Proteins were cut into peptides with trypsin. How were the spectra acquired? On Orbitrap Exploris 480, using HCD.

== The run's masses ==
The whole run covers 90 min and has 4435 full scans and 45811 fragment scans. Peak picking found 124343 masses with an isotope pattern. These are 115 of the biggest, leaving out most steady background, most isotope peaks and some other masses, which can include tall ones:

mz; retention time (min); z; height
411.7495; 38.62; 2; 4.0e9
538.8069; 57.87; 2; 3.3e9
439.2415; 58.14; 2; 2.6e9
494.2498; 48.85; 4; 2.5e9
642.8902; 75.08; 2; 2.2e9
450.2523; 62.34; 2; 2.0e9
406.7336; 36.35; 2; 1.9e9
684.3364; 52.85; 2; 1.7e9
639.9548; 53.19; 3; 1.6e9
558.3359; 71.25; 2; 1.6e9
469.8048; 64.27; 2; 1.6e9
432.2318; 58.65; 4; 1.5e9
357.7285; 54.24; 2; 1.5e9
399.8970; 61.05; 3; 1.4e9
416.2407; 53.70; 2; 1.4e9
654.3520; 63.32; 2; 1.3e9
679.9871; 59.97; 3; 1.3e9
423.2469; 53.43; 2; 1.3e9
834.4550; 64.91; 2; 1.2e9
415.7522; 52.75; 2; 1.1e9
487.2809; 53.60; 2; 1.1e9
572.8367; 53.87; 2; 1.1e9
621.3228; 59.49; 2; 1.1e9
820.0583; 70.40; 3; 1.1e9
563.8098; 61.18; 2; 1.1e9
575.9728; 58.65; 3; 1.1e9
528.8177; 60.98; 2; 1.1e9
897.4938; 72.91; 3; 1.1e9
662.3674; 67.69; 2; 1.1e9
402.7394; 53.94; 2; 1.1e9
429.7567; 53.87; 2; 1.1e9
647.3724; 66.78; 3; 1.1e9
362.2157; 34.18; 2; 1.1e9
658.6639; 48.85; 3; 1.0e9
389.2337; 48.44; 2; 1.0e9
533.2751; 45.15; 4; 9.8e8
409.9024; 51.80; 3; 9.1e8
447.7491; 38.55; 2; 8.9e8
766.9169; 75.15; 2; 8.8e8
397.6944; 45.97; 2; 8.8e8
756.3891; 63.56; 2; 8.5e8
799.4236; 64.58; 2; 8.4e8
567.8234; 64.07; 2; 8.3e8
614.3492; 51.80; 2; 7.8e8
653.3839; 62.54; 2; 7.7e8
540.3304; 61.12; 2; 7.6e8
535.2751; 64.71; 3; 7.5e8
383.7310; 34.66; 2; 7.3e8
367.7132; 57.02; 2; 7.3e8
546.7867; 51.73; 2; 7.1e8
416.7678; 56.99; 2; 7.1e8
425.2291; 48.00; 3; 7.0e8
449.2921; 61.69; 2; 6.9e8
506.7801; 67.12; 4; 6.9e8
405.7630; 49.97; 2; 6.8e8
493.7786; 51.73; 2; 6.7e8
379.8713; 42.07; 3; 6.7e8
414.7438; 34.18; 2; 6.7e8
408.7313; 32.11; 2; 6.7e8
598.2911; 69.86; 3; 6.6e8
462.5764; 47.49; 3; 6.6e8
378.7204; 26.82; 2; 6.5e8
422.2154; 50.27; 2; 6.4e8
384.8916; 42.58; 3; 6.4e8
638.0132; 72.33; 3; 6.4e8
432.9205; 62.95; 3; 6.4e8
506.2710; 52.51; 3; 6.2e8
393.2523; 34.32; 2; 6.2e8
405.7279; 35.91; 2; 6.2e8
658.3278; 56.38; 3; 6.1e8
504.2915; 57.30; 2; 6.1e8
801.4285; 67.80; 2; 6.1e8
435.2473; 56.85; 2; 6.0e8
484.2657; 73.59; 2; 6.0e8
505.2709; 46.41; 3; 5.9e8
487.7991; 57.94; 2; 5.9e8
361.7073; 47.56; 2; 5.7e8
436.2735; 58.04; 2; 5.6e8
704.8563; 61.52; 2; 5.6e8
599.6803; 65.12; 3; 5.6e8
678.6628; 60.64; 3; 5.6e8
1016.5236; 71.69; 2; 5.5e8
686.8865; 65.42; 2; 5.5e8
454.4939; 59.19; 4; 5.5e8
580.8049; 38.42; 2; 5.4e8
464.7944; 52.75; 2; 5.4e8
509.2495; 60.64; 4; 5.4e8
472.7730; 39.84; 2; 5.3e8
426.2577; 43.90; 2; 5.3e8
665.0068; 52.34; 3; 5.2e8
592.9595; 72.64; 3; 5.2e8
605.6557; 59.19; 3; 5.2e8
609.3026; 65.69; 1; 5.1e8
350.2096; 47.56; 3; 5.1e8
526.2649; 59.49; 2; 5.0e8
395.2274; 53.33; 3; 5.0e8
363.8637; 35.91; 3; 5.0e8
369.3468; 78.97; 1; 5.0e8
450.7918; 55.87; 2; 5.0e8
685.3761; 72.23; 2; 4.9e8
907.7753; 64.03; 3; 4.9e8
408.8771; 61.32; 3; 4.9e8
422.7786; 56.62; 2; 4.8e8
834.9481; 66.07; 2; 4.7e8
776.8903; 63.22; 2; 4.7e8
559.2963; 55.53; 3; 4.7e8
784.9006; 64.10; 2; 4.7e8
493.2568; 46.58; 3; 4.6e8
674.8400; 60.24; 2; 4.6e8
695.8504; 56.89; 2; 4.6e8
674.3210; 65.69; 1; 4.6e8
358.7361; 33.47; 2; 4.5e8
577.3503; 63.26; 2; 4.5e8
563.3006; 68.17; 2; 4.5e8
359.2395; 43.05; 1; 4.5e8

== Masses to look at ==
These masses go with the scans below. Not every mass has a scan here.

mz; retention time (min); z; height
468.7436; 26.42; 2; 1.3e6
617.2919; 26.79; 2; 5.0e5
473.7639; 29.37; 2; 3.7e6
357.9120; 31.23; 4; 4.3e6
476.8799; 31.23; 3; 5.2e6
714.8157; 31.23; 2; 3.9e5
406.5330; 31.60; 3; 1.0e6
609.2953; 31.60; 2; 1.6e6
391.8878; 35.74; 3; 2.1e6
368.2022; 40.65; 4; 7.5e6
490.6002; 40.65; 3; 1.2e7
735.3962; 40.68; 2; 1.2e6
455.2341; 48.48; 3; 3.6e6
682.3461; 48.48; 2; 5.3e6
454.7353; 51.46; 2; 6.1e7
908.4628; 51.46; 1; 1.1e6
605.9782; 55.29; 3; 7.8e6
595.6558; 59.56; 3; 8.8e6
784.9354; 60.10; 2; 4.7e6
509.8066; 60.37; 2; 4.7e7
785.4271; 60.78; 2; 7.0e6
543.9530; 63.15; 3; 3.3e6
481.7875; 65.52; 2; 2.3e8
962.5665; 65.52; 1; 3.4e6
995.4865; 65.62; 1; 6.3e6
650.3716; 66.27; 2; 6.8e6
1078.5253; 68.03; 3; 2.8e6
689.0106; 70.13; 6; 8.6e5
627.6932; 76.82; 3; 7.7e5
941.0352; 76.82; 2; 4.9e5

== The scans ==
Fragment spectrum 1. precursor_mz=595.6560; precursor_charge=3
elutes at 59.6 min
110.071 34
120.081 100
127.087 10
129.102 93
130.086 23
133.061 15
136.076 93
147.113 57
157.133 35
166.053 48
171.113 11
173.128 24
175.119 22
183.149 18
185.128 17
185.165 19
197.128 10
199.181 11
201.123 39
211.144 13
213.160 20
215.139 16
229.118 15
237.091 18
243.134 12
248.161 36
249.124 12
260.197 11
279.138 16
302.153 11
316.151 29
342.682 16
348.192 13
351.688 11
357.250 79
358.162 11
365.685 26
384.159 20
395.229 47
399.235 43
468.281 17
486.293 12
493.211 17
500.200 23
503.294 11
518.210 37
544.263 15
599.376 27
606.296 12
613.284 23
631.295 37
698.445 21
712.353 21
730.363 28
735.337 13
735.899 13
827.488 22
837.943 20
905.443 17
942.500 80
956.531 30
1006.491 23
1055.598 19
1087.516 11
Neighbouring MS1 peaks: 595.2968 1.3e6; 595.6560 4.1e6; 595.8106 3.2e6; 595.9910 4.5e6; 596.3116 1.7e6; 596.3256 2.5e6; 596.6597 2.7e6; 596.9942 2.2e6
What each peak is:
  110.071 Imm-H
  129.102 y1-H2O
  130.086 y1-NH3
  147.113 y1
  260.197 y2
  316.151 b5²⁺
  357.250 y3
  358.162 internal-VEE
  365.685 b6²⁺
  468.281 y4-H2O
  486.293 y4
  500.200 b4-H2O
  518.210 b4
  544.263 b9²⁺
  599.376 y5
  613.284 b5-H2O
  631.295 b5
  698.445 y6
  712.353 b6-H2O
  730.363 b6
  827.488 y7
  956.531 y8
  1055.598 y9
  1087.516 b9
Possible peptides:
#1 EHNHLVVEEVLEPLK (prob. 0.99)

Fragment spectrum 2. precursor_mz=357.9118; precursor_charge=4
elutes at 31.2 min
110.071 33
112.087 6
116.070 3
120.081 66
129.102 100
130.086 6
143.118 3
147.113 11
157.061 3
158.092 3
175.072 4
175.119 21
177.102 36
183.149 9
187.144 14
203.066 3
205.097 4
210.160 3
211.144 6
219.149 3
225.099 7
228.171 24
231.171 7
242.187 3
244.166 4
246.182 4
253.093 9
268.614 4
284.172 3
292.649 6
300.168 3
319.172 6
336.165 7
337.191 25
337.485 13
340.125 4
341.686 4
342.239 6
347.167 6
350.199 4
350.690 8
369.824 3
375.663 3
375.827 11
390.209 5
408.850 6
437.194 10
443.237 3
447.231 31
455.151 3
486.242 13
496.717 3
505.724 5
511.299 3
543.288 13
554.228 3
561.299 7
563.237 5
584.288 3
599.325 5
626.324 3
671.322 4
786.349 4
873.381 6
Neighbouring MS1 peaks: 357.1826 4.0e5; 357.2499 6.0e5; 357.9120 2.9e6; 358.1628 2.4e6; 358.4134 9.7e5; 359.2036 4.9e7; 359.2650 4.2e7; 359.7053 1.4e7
What each peak is:
  110.071 Imm-H
  112.087 Imm-R-NH3
  120.081 Imm-F
  158.092 y1-NH3
  175.072 internal-SD-CO
  175.119 y1
  177.102 a2
  203.066 internal-SD
  205.097 b2
  225.099 internal-HS
  253.093 internal-DH
  292.649 y6²⁺
  319.172 y3
  336.165 y7²⁺
  337.485 y10³⁺
  340.125 internal-DHS
  375.827 y11³⁺
  390.209 y4
  408.850 y12³⁺
  437.194 y9²⁺
  447.231 y5
  455.151 internal-DHSD
  496.717 y10-H2O²⁺
  505.724 y10²⁺
  554.228 y11-H2O²⁺
  563.237 y11²⁺
  584.288 y6
  671.322 y7
  786.349 y8
  873.381 y9
Possible peptides:
#1 GFVDHSDSHGASGR (prob. 0.99)

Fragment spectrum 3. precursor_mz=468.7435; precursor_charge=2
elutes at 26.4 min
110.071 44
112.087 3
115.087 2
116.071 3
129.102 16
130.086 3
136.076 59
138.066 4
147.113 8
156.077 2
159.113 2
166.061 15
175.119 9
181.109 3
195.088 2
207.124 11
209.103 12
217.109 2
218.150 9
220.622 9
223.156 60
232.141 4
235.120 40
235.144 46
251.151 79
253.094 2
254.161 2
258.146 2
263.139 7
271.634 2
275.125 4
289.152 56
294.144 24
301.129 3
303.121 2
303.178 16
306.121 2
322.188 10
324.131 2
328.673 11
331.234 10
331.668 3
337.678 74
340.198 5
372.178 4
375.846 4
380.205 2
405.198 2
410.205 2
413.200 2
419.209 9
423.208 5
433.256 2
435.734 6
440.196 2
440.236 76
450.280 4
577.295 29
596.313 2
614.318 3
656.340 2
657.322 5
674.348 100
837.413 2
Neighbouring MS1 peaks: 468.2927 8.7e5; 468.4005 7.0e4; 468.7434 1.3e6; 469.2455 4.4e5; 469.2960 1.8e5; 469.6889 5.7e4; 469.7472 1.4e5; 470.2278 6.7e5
What each peak is:
  110.071 Imm-H
  112.087 Imm-R-NH3
  136.076 Imm-Y
  175.119 y1
  181.109 internal-HA-CO
  207.124 internal-PH-CO
  209.103 internal-HA
  220.622 y4²⁺
  232.141 y2
  235.120 internal-PH
  235.144 a2
  263.139 b2
  275.125 internal-HH
  289.152 y5²⁺
  303.178 y3
  337.678 y6²⁺
  372.178 internal-PHH
  419.209 y7²⁺
  423.208 y4-NH3
  440.236 y4
  577.295 y5
  657.322 y6-NH3
  674.348 y6
  837.413 y7
Possible peptides:
#1 VYPHHAGR (prob. 0.99)

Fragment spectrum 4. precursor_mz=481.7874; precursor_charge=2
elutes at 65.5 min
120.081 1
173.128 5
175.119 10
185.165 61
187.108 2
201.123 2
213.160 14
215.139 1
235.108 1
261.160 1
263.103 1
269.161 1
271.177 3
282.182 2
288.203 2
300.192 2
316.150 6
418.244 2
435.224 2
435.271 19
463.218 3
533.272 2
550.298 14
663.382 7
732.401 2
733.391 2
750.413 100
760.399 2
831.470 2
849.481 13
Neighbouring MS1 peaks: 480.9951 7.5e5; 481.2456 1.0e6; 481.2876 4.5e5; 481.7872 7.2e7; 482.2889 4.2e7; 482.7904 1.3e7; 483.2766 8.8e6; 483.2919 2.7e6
What each peak is:
  120.081 Imm-F
  173.128 internal-SL-CO
  175.119 y1
  185.165 a2
  187.108 internal-VS
  201.123 internal-SL
  213.160 b2
  235.108 internal-DF-CO
  261.160 internal-FI
  263.103 internal-DF
  271.177 y2-NH3
  282.182 b3-H2O
  288.203 y2
  300.192 b3
  316.150 internal-SLD
  418.244 y3-NH3
  435.271 y3
  463.218 internal-SLDF
  533.272 y4-NH3
  550.298 y4
  663.382 y5
  732.401 y6-H2O
  733.391 y6-NH3
  750.413 y6
  831.470 y7-H2O
  849.481 y7
Possible peptides:
#1 LVSLDFIR (prob. 0.99)

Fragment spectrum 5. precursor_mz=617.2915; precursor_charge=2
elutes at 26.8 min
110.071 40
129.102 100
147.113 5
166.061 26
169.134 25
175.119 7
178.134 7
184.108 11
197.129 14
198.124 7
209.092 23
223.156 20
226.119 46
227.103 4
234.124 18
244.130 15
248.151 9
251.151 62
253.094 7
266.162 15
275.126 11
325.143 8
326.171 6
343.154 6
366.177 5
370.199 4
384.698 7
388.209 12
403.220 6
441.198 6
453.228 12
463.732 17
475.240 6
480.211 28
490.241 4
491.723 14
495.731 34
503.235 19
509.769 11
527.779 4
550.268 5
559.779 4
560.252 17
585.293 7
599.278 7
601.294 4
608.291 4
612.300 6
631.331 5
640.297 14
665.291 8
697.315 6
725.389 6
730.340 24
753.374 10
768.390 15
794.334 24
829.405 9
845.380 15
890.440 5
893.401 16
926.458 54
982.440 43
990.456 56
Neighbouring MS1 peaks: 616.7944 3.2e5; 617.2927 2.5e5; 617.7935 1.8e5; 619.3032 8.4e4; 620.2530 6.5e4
What each peak is:
  129.102 y1-H2O
  147.113 y1
  226.119 b2-H2O
  227.103 b2-NH3
  244.130 b2
  326.171 internal-PVE
  441.198 internal-PVED
  463.732 y8-CH4SO²⁺
  495.731 y8²⁺
  527.779 y9-CH4SO²⁺
  550.268 y4
  559.779 y9²⁺
  585.293 precursor-CH4SO²⁺
  601.294 y5-CH4SO
  608.291 precursor-H2O²⁺
  665.291 y5
  697.315 internal-PVEDQQ
  730.340 y6-CH4SO
  794.334 y6
  829.405 y7-CH4SO
  893.401 y7
  926.458 y8-CH4SO
  990.456 y8
Possible peptides:
#1 DKPVEDQQM(+15.99)K (prob. 0.99)

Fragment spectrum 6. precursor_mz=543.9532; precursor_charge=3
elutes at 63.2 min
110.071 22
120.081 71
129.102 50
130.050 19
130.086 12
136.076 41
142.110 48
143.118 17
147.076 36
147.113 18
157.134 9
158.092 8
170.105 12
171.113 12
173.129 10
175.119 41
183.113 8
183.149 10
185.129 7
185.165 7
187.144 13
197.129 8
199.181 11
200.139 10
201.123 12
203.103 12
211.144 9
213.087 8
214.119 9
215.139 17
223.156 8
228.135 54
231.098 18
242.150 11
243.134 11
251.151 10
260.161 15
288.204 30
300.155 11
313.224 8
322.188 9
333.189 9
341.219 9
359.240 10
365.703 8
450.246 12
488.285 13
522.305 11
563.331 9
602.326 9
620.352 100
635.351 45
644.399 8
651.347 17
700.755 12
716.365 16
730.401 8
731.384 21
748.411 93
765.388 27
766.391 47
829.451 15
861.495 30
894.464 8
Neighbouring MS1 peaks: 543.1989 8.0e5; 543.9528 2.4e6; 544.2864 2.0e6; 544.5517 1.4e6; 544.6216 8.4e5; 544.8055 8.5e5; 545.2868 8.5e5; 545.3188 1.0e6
What each peak is:
  110.071 Imm-H
  120.081 Imm-F
  158.092 y1-NH3
  175.119 y1
  223.156 a2
  251.151 b2
  288.204 y2
  359.240 y3
  488.285 y4
  522.305 b5
  635.351 y5
  651.347 b6
  765.388 b7
  766.391 y6
Possible peptides:
#1 HIVTAENVMFEALR (prob. 0.99)

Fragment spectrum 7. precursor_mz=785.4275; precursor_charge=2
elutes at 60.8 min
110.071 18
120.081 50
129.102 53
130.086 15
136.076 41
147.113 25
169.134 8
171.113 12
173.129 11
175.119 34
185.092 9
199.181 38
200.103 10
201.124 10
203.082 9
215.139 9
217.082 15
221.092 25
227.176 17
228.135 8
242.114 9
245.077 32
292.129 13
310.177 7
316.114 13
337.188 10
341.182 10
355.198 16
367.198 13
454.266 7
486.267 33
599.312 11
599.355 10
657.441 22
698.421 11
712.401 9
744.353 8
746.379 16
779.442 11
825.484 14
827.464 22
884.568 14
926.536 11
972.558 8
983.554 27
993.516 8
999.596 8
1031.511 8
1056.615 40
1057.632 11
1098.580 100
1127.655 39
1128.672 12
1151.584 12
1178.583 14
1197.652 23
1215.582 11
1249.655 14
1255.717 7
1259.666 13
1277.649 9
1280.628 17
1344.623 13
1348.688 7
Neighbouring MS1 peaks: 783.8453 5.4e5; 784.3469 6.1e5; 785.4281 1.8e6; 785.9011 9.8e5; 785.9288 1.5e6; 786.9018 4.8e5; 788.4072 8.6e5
What each peak is:
  171.113 b2
  175.119 y1
  355.198 b4-H2O
  454.266 b5-H2O
  486.267 y4
  599.355 y5
  698.421 y6
  827.464 y7
  926.536 y8
  983.554 y9
  1098.580 y10
  1197.652 y11
Possible peptides:
#1 IGTTVN(+0.98)GVEVLPVDR (prob. 0.99)

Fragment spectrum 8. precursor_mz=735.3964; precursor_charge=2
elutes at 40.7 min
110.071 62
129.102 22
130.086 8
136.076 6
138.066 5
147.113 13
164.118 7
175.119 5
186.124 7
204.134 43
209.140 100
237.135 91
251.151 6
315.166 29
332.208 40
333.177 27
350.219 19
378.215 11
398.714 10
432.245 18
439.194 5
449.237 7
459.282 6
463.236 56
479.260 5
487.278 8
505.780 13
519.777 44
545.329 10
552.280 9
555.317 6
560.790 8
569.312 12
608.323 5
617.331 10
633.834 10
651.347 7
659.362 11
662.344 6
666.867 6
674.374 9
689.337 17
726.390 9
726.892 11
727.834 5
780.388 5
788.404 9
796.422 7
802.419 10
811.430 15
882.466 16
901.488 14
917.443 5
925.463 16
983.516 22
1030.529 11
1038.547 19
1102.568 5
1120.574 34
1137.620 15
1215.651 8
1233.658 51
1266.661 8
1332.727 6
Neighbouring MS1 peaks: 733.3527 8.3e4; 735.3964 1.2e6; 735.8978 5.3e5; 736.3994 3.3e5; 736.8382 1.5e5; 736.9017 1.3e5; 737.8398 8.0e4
What each peak is:
  110.071 Imm-H
  129.102 y1-H2O
  130.086 y1-NH3
  147.113 y1
  186.124 y2-H2O
  204.134 y2
  209.140 a2
  237.135 b2
  251.151 internal-LH
  315.166 y3-H2O
  332.208 b3-H2O
  333.177 y3
  350.219 b3
  398.714 b7²⁺
  432.245 y4
  439.194 internal-TAHE
  459.282 a4
  463.236 b8²⁺
  479.260 internal-HELV
  487.278 b4
  519.777 b9²⁺
  545.329 y5
  552.280 y10-NH3²⁺
  560.790 y10²⁺
  569.312 b10²⁺
  608.323 y11-H2O²⁺
  617.331 y11²⁺
  633.834 b11²⁺
  659.362 b6
  662.344 b12²⁺
  666.867 y12²⁺
  674.374 y6
  726.390 precursor-H2O²⁺
  726.892 precursor-H2O²⁺ 13C
  796.422 b7
  811.430 y7
  882.466 y8
  925.463 b8
  983.516 y9
  1038.547 b9
  1102.568 y10-H2O
  1120.574 y10
  1137.620 b10
  1215.651 y11-H2O
  1233.658 y11
  1266.661 b11
  1332.727 y12
Possible peptides:
#1 HVLHTAHELVEGK (prob. 0.99)

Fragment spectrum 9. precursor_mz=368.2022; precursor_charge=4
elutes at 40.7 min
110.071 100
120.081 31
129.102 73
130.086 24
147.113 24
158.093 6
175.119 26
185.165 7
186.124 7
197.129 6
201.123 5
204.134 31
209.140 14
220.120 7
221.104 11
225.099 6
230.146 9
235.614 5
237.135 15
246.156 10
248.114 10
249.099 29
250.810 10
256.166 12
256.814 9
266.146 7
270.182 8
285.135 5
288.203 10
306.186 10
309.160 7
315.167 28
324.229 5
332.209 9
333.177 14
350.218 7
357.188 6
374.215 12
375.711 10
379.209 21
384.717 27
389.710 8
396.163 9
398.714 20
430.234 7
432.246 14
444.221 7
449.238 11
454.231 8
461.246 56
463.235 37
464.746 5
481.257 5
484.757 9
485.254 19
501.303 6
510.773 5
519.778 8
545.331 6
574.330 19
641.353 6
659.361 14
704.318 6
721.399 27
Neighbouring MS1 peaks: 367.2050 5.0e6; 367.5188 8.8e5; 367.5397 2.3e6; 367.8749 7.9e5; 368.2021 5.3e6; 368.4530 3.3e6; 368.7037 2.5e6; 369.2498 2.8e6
Same neutral mass as scan 8, at another charge and at about the same time. Recurring here: that scan's b7²⁺, b8²⁺, b9²⁺, y1, y2, y3, y4 and y5.
What each peak is:
  110.071 Imm-H
  129.102 y1-H2O
  130.086 y1-NH3
  147.113 y1
  186.124 y2-H2O
  204.134 y2
  209.140 a2
  237.135 b2
  266.146 b7³⁺
  309.160 b8³⁺
  315.167 y3-H2O
  332.209 b3-H2O
  333.177 y3
  350.218 b3
  389.710 b7-H2O²⁺
  398.714 b7²⁺
  432.246 y4
  454.231 b8-H2O²⁺
  463.235 b8²⁺
  510.773 b9-H2O²⁺
  519.778 b9²⁺
  545.331 y5
  641.353 b6-H2O
  659.361 b6
Possible peptides:
#1 HVLHTAHELVEGK (prob. 0.99)
Probable second peptide in the scan: IQHFISQAR (3+, m/z 367.21): y1 175.119, y2 246.156, y3 374.215, b3 379.209, y4 461.246, y5 574.330, y6 721.399

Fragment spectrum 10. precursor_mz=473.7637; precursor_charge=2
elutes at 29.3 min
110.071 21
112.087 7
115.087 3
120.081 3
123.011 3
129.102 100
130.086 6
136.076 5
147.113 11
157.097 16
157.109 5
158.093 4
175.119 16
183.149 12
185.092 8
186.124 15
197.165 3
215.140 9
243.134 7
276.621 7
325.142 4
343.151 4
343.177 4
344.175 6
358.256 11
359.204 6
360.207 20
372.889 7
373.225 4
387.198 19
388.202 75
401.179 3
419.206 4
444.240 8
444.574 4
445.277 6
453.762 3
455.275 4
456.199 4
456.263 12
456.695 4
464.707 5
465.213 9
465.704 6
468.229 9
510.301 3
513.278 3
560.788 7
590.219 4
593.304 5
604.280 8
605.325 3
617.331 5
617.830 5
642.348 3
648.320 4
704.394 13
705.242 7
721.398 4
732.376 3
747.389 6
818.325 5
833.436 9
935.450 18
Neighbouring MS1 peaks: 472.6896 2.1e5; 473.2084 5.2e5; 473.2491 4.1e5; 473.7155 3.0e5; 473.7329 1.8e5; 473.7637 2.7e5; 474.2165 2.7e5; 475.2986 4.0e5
What each peak is:
  129.102 y1-H2O
  130.086 y1-NH3
  147.113 y1
  215.140 a2
  243.134 b2
  605.325 y5
  704.394 y6
  833.436 y7
Possible peptides:
#1 IEVNESKK (prob. 0.75)
#2 something unlisted (prob. 0.25)

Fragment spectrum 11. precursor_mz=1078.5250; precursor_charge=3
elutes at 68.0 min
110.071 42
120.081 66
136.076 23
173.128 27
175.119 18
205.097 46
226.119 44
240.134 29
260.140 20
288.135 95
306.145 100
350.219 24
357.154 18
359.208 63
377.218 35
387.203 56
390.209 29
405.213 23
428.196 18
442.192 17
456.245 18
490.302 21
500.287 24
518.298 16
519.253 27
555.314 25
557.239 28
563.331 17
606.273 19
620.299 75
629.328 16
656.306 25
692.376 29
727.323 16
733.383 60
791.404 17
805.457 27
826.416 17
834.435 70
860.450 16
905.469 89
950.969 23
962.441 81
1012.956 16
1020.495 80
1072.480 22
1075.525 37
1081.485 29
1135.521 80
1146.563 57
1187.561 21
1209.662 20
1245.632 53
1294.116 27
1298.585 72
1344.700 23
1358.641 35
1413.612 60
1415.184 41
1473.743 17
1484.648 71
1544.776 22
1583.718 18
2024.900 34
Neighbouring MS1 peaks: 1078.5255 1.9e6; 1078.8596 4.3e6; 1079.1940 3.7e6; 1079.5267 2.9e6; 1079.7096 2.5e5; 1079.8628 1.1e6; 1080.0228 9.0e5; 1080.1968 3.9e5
What each peak is:
  110.071 Imm-H
  120.081 Imm-F
  136.076 Imm-Y
  175.119 y1
  205.097 b2
  288.135 b3-H2O
  306.145 b3
  350.219 internal-VLH
  377.218 a4
  387.203 b4-H2O
  390.209 y3
  405.213 b4
  442.192 internal-PDTQ
  456.245 internal-VLEN
  490.302 a5
  500.287 b5-H2O
  518.298 b5
  519.253 y4
  620.299 y5
  629.328 b6-H2O
  733.383 y6
  834.435 y7
  860.450 b8
  905.469 y8
  1012.956 y18²⁺
  1020.495 y9
  1072.480 y19-H2O²⁺
  1081.485 y19²⁺
  1135.521 y10
  1187.561 y21²⁺
  1209.662 b11
  1294.116 y23²⁺
  1298.585 y11
  1358.641 y24²⁺
  1413.612 y12
  1415.184 y25²⁺
  1484.648 y13
  1583.718 y14
  2024.900 y18
Possible peptides:
#1 FGTVLENVVLHPDTQVADYDDATLTENTR (prob. 0.99)
Probable second peptide in the scan: EQPQMAEVVAIGADITNDEK (2+, m/z 1079.52): y5 606.273, y9 962.441, y10 1075.525, y11 1146.563, y12 1245.632, y13 1344.700, y14 1473.743, y15 1544.776

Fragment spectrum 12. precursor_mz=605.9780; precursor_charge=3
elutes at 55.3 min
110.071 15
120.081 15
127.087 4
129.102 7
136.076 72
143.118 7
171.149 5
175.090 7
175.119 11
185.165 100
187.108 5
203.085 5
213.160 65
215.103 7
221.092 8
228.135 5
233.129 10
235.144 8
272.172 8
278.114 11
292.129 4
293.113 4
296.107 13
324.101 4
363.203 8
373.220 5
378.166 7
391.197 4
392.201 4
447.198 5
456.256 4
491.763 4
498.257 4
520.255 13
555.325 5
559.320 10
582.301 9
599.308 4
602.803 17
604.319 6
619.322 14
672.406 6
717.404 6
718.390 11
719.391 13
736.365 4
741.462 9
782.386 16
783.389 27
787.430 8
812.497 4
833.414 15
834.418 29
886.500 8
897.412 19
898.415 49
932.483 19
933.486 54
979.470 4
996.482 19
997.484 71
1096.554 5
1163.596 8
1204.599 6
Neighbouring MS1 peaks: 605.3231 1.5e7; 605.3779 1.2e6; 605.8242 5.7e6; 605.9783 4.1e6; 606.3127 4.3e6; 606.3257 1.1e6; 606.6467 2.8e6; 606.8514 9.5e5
What each peak is:
  110.071 Imm-H
  136.076 Imm-Y
  203.085 b2-H2O
  221.092 b2
  278.114 b3
  292.129 y2-H2O
  293.113 y2-NH3
  363.203 a4
  391.197 b4
  447.198 y3
  498.257 y8²⁺
  582.301 y10²⁺
  1163.596 y10
Possible peptides:
#1 YGGIYVPAHQAVIHQY (prob. 0.80)
#2 something unlisted (prob. 0.20)

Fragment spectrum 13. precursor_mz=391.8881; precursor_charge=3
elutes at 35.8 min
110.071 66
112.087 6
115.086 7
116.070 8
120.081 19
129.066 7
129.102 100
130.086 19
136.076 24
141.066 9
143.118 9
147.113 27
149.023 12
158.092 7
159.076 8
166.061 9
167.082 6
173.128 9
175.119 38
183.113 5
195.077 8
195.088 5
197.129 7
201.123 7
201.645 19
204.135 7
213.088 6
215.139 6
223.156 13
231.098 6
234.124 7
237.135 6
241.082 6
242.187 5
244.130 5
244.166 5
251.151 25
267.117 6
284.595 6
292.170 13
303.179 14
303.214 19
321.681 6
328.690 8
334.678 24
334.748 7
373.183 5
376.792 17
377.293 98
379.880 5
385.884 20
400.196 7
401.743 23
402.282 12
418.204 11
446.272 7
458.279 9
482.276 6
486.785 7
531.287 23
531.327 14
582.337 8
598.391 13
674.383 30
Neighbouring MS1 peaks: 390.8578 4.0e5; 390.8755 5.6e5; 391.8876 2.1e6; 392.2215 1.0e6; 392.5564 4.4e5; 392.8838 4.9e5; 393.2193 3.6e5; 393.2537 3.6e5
What each peak is:
  112.087 Imm-R-NH3
  158.092 y1-NH3
  175.119 y1
  231.098 a2
  241.082 b2-H2O
  328.690 y6-H2O²⁺
  385.884 precursor-H2O³⁺
  401.743 y7²⁺
  458.279 y8²⁺
  674.383 y6
Possible peptides:
#1 EEIKSLLGER (prob. 0.70)
#2 something unlisted (prob. 0.30)

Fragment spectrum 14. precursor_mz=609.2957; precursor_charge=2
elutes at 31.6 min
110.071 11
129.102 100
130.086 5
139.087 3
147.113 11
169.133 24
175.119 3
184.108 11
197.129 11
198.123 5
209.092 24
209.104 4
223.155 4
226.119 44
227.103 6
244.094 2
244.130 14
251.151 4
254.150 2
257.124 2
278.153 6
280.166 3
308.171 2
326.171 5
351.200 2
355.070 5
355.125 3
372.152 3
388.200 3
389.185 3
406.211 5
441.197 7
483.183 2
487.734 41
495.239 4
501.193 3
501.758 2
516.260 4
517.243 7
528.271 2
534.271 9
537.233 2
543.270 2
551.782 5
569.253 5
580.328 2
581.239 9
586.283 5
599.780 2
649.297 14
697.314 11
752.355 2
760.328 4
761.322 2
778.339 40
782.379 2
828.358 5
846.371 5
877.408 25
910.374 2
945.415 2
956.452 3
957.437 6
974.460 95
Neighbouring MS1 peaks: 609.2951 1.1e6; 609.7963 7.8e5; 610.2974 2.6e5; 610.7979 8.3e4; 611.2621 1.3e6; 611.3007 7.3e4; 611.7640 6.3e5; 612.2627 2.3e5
Against scan 5, the neutral mass is about 15.99 Da lighter. Shared peaks include scan 5's b2 and y1. Shifted by that mass: that scan's y4 to 534.271, y5 to 649.297, y6 to 778.339, y7 to 877.408, y8 to 974.460.
What each peak is:
  129.102 y1-H2O
  130.086 y1-NH3
  147.113 y1
  169.133 internal-PV-CO
  197.129 internal-PV
  226.119 b2-H2O
  227.103 b2-NH3
  244.094 internal-DQ
  244.130 b2
  257.124 internal-QQ
  278.153 y2
  326.171 internal-PVE
  372.152 internal-DQQ
  388.200 y3-H2O
  389.185 y3-NH3
  406.211 y3
  441.197 internal-PVED
  487.734 y8²⁺
  501.193 internal-EDQQ
  516.260 y4-H2O
  517.243 y4-NH3
  534.271 y4
  543.270 y9-NH3²⁺
  551.782 y9²⁺
  569.253 internal-PVEDQ
  649.297 y5
  697.314 internal-PVEDQQ
  760.328 y6-H2O
  778.339 y6
  877.408 y7
  956.452 y8-H2O
  957.437 y8-NH3
  974.460 y8
Possible peptides:
#1 DKPVEDQQMK (prob. 0.99)

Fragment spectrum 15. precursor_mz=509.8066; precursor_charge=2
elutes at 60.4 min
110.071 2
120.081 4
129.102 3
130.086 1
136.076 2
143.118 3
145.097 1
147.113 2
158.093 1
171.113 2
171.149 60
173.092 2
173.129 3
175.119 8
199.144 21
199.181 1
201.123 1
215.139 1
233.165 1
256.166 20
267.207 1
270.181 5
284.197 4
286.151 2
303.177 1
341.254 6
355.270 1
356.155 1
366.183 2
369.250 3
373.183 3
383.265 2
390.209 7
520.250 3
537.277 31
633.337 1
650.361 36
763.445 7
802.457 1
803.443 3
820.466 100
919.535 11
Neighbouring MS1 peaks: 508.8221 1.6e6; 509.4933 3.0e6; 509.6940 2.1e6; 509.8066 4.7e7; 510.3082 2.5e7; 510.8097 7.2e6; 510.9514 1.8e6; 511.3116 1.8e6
What each peak is:
  120.081 Imm-F
  143.118 internal-GL-CO
  158.093 y1-NH3
  171.113 internal-GL
  171.149 a2
  175.119 y1
  199.144 b2
  256.166 b3
  270.181 internal-VGL
  284.197 internal-GLI
  286.151 y2-NH3
  303.177 y2
  341.254 a4
  369.250 b4
  373.183 y3-NH3
  383.265 internal-VGLI
  390.209 y3
  520.250 y4-NH3
  537.277 y4
  633.337 y5-NH3
  650.361 y5
  763.445 y6
  802.457 y7-H2O
  803.443 y7-NH3
  820.466 y7
  919.535 y8
Possible peptides:
#1 VVGLIFSQR (prob. 0.99)

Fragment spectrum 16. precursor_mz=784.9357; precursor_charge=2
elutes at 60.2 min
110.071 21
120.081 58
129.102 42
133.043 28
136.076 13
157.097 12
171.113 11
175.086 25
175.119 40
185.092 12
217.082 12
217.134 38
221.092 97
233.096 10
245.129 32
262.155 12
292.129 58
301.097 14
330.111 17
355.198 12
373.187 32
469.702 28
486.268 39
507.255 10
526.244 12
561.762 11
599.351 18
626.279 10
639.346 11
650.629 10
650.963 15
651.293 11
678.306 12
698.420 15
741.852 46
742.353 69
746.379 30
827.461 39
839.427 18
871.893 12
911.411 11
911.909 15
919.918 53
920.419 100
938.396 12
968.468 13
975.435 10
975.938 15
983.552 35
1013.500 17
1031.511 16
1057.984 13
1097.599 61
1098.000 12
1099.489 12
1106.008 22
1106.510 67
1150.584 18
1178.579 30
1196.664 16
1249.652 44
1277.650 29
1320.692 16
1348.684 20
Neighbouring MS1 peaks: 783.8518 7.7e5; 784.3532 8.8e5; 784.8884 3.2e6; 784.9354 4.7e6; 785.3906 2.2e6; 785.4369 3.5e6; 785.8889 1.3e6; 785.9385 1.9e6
Compared with scan 7, this peptide measures about 0.98 Da lighter. Shared peaks include that scan's b2, y1, y4, y5, y6, y7 and y9. Moved by the same mass: that scan's y10 to 1097.599, y11 to 1196.664.
What each peak is:
  171.113 b2
  175.119 y1
  355.198 b4-H2O
  486.268 y4
  599.351 y5
  698.420 y6
  827.461 y7
  983.552 y9
  1097.599 y10
  1196.664 y11
Possible peptides:
#1 IGTTVNGVEVLPVDR (prob. 0.99)

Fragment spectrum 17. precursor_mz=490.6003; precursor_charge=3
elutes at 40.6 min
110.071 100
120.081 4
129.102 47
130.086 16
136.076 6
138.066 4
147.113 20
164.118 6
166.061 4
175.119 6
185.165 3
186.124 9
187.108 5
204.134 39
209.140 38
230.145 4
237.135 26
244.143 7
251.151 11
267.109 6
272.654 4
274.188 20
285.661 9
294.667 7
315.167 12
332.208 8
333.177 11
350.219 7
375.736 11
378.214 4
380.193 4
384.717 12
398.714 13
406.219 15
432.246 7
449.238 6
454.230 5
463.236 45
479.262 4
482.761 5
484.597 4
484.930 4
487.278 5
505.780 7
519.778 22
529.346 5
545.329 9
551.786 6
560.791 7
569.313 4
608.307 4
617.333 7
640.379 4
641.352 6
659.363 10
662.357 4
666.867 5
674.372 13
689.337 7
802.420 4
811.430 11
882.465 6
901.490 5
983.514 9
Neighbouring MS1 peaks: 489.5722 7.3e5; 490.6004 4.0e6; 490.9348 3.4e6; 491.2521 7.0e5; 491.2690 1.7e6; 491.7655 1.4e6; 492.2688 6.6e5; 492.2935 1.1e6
The same neutral mass as scan 9, at another charge and at about the same time. The peaks in common include that scan's b7²⁺, b8²⁺, b9²⁺, y1, y2, y3, y4 and y5.
What each peak is:
  110.071 Imm-H
  129.102 y1-H2O
  130.086 y1-NH3
  147.113 y1
  186.124 y2-H2O
  187.108 y2-NH3
  204.134 y2
  209.140 a2
  237.135 b2
  244.143 b4²⁺
  251.151 internal-LH
  267.109 internal-HE
  285.661 b5-H2O²⁺
  294.667 b5²⁺
  315.167 y3-H2O
  332.208 b3-H2O
  333.177 y3
  350.219 b3
  380.193 internal-HEL
  398.714 b7²⁺
  406.219 y7²⁺
  432.246 y4
  454.230 b8-H2O²⁺
  463.236 b8²⁺
  479.262 internal-HELV
  484.597 precursor-H2O³⁺
  484.930 precursor-H2O³⁺ 13C
  487.278 b4
  519.778 b9²⁺
  545.329 y5
  551.786 y10-H2O²⁺
  560.791 y10²⁺
  569.313 b10²⁺
  617.333 y11²⁺
  641.352 b6-H2O
  659.363 b6
  666.867 y12²⁺
  674.372 y6
  811.430 y7
  882.465 y8
  983.514 y9
Possible peptides:
#1 HVLHTAHELVEGK (prob. 0.99)

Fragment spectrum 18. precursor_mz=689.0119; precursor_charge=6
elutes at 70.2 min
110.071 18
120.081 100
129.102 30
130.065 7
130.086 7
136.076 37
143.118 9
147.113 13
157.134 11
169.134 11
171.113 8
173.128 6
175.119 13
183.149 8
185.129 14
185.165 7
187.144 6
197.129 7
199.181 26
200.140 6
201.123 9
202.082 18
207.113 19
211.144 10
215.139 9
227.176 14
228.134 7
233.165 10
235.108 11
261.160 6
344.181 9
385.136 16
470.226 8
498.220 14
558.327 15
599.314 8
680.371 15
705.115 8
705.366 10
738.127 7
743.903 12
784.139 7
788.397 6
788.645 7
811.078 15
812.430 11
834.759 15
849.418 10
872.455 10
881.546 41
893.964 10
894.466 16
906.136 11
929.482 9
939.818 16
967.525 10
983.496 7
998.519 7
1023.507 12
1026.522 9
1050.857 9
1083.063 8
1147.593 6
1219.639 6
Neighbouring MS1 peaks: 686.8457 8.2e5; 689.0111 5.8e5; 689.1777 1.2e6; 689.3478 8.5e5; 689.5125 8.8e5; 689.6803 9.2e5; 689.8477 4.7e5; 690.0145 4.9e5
What each peak is:
  110.071 Imm-H
  120.081 Imm-F
  136.076 Imm-Y
  143.118 internal-LG-CO
  157.134 internal-LA-CO
  171.113 internal-LG
  173.128 internal-LS-CO
  175.119 y1
  185.129 internal-LA
  187.144 internal-TL-CO
  197.129 internal-TL-H2O
  199.181 a2
  200.140 internal-LN-CO
  201.123 internal-LS
  202.082 internal-SN
  207.113 internal-SF-CO
  215.139 internal-TL
  227.176 b2
  228.134 internal-LN
  235.108 internal-SF
  743.903 y13²⁺
  811.078 y21³⁺
  812.430 y14²⁺
  834.759 y22³⁺
  872.455 y23³⁺
  893.964 y15²⁺
  894.466 y15²⁺ 13C
  906.136 y24³⁺
  929.482 y16²⁺
  939.818 y25³⁺
  983.496 y26³⁺
  1026.522 y18²⁺
  1083.063 y19²⁺
  1147.593 y20²⁺
Possible peptides:
#1 ILSNFNGSFSNMTTLAHELGHAYHGLNLRN(+0.98)ESILNSR (prob. 0.40)
#2 ILSNFNGSFSNMTTLAHELGHAYHGLN(+0.98)LRNESILNSR (prob. 0.25)
#3 ILSNFNGSFSNMTTLAHELGHAYHGLNLRNESILN(+0.98)SR (prob. 0.15)
#4 something unlisted (prob. 0.20)
The peaks do not settle the modification site.

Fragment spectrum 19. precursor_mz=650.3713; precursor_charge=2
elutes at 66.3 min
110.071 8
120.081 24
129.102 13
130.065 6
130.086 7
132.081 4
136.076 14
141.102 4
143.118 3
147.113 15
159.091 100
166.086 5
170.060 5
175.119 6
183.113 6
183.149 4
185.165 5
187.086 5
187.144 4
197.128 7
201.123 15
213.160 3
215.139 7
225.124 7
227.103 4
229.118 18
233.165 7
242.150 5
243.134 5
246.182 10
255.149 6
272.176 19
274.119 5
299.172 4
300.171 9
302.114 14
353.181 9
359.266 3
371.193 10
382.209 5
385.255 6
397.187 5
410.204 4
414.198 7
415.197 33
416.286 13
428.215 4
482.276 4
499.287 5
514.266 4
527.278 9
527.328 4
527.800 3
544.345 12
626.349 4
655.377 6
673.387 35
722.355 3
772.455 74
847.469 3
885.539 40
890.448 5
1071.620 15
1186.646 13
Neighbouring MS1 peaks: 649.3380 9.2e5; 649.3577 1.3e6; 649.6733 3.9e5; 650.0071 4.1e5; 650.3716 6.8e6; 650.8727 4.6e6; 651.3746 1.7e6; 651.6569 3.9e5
What each peak is:
  129.102 y1-H2O
  130.086 y1-NH3
  147.113 y1
  159.091 Imm-W
  185.165 internal-LV-CO
  201.123 a2
  213.160 internal-LV
  229.118 b2
  246.182 y2
  272.176 internal-WL-CO
  274.119 internal-DW-CO
  299.172 internal-QGI
  300.171 internal-WL
  302.114 internal-DW
  359.266 y3
  397.187 b3-H2O
  414.198 internal-VEQG
  415.197 b3
  416.286 y4
  428.215 internal-EQGI
  514.266 internal-DWLV
  527.800 y9-NH3²⁺
  544.345 y5
  655.377 y6-H2O
  673.387 y6
  772.455 y7
  885.539 y8
  1071.620 y9
  1186.646 y10
Possible peptides:
#1 IDWLVEQGIVK (prob. 0.99)

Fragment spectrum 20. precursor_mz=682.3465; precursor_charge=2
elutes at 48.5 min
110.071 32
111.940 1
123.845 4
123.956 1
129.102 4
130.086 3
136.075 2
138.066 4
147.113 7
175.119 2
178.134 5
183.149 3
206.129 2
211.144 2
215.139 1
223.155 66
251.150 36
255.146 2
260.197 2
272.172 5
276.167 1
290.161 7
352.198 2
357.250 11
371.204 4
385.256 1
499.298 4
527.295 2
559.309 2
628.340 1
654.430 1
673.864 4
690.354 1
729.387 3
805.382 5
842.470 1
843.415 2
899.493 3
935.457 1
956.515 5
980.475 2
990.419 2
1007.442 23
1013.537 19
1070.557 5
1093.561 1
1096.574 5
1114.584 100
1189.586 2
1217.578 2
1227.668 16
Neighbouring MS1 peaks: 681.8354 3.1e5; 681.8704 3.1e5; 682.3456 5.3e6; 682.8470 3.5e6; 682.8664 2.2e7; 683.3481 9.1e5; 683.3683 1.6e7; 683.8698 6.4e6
What each peak is:
  129.102 y1-H2O
  130.086 y1-NH3
  136.075 Imm-Y
  147.113 y1
  260.197 y2
  357.250 y3
  371.204 b3
  499.298 a5
  527.295 b5
  559.309 y5
  690.354 b6
  805.382 b7
  990.419 b9-NH3
  1007.442 b9
  1189.586 a11
  1217.578 b11
Possible peptides:
#1 RVDGVYDSDPLK (prob. 0.99)

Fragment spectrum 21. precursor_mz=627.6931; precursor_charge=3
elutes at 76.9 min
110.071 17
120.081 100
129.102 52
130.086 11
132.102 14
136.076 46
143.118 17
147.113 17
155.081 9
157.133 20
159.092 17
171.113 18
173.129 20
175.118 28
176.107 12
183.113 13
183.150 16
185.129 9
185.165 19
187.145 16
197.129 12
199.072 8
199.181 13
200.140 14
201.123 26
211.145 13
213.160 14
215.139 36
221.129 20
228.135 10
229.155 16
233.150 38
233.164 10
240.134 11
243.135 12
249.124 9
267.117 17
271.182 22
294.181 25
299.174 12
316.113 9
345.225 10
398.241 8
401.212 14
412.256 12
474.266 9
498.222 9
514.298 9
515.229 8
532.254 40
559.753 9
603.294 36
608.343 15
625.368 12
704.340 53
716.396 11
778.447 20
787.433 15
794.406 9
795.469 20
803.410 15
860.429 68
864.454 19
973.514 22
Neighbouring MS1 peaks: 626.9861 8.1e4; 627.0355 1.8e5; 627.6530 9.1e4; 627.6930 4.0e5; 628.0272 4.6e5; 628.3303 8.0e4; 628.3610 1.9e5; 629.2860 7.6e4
What each peak is:
  200.140 a2
  228.135 b2
  299.174 internal-LAN
  398.241 internal-VLAN
  412.256 b4
  515.229 y4-NH3
  532.254 y4
  603.294 y5
  608.343 b6-NH3
  625.368 b6
  704.340 y6
  778.447 b8-NH3
  795.469 b8
  803.410 y7
  860.429 y8
  973.514 y9
Possible peptides:
#1 QVLANVLGILGVTAPERM (prob. 0.99)

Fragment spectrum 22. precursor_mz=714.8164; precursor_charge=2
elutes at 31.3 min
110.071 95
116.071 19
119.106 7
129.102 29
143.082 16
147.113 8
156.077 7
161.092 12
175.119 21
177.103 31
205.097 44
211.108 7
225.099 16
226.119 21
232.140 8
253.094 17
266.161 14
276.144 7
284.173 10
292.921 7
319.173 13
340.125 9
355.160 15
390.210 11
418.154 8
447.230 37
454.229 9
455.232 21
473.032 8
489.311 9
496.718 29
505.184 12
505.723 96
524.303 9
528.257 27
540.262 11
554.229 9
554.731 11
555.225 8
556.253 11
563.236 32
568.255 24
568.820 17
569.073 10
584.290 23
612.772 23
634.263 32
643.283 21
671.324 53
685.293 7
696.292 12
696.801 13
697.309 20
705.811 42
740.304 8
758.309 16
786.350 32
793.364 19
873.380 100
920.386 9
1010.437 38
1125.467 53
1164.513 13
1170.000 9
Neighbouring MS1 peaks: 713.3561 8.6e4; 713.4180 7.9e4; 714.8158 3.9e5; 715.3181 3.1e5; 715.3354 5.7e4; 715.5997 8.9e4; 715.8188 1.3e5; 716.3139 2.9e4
Same neutral mass as scan 2, at another charge and at about the same time. Recurring here: scan 2's y4, y5, y6, y7, y8, y9, y10²⁺ and y11²⁺.
What each peak is:
  110.071 Imm-H
  175.119 y1
  177.103 a2
  205.097 b2
  225.099 internal-HS
  232.140 y2
  253.094 internal-DH
  319.173 y3
  340.125 internal-DHS
  390.210 y4
  447.230 y5
  496.718 y10-H2O²⁺
  505.723 y10²⁺
  528.257 a5
  554.229 y11-H2O²⁺
  554.731 y11-NH3²⁺
  556.253 b5
  563.236 y11²⁺
  584.290 y6
  612.772 y12²⁺
  643.283 b6
  671.324 y7
  705.811 precursor-H2O²⁺
  740.304 b7-H2O
  758.309 b7
  786.350 y8
  873.380 y9
  1010.437 y10
  1125.467 y11
Possible peptides:
#1 GFVDHSDSHGASGR (prob. 0.99)

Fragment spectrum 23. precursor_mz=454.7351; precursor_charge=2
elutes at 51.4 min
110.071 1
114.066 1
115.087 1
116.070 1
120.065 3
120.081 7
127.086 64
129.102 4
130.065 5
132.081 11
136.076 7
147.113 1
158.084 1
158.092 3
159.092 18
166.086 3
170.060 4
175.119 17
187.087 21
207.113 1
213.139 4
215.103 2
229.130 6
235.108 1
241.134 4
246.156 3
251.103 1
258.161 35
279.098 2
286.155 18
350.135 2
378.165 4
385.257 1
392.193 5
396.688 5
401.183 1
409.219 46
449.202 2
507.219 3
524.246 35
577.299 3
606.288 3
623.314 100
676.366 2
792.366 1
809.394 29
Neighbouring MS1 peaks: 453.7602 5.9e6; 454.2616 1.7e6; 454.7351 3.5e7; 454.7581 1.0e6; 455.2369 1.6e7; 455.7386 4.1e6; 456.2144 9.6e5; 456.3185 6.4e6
What each peak is:
  136.076 Imm-Y
  158.092 y1-NH3
  159.092 Imm-W
  175.119 y1
  207.113 internal-YA-CO
  215.103 internal-VD
  229.130 y2-NH3
  235.108 internal-YA
  246.156 y2
  251.103 internal-DY-CO
  258.161 a2
  279.098 internal-DY
  286.155 b2
  350.135 internal-DYA
  378.165 internal-VDY
  392.193 y3-NH3
  396.688 y6-NH3²⁺
  401.183 internal-WVD
  409.219 y3
  449.202 internal-VDYA
  507.219 y4-NH3
  524.246 y4
  606.288 y5-NH3
  623.314 y5
  792.366 y6-NH3
  809.394 y6
Possible peptides:
#1 VWVDYAR (prob. 0.99)

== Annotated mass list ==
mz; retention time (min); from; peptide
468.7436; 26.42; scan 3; VYPHHAGR
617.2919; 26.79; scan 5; DKPVEDQQM(+15.99)K
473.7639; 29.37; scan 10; IEVNESKK (uncertain)
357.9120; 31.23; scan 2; GFVDHSDSHGASGR
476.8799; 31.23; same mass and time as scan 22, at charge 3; GFVDHSDSHGASGR
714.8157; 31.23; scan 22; GFVDHSDSHGASGR
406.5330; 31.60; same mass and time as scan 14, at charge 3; DKPVEDQQMK
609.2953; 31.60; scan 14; DKPVEDQQMK
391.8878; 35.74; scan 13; EEIKSLLGER (uncertain)
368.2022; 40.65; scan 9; HVLHTAHELVEGK
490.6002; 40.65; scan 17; HVLHTAHELVEGK
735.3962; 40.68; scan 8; HVLHTAHELVEGK
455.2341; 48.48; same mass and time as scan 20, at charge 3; RVDGVYDSDPLK
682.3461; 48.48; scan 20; RVDGVYDSDPLK
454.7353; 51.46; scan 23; VWVDYAR
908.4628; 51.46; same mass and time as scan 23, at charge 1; VWVDYAR
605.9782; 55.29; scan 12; YGGIYVPAHQAVIHQY (uncertain)
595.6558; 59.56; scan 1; EHNHLVVEEVLEPLK
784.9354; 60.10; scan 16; IGTTVNGVEVLPVDR
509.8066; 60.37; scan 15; VVGLIFSQR
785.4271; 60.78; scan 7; IGTTVN(+0.98)GVEVLPVDR
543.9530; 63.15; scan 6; HIVTAENVMFEALR
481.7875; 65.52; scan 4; LVSLDFIR
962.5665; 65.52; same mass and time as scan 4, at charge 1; LVSLDFIR
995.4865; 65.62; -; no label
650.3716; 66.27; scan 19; IDWLVEQGIVK
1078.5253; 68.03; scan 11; FGTVLENVVLHPDTQVADYDDATLTENTR
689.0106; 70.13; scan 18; ILSNFNGSFSNMTTLAHELGHAYHGLNLRN(+0.98)ESILNSR (site uncertain)
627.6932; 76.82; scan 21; QVLANVLGILGVTAPERM
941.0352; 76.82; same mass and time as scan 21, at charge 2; QVLANVLGILGVTAPERM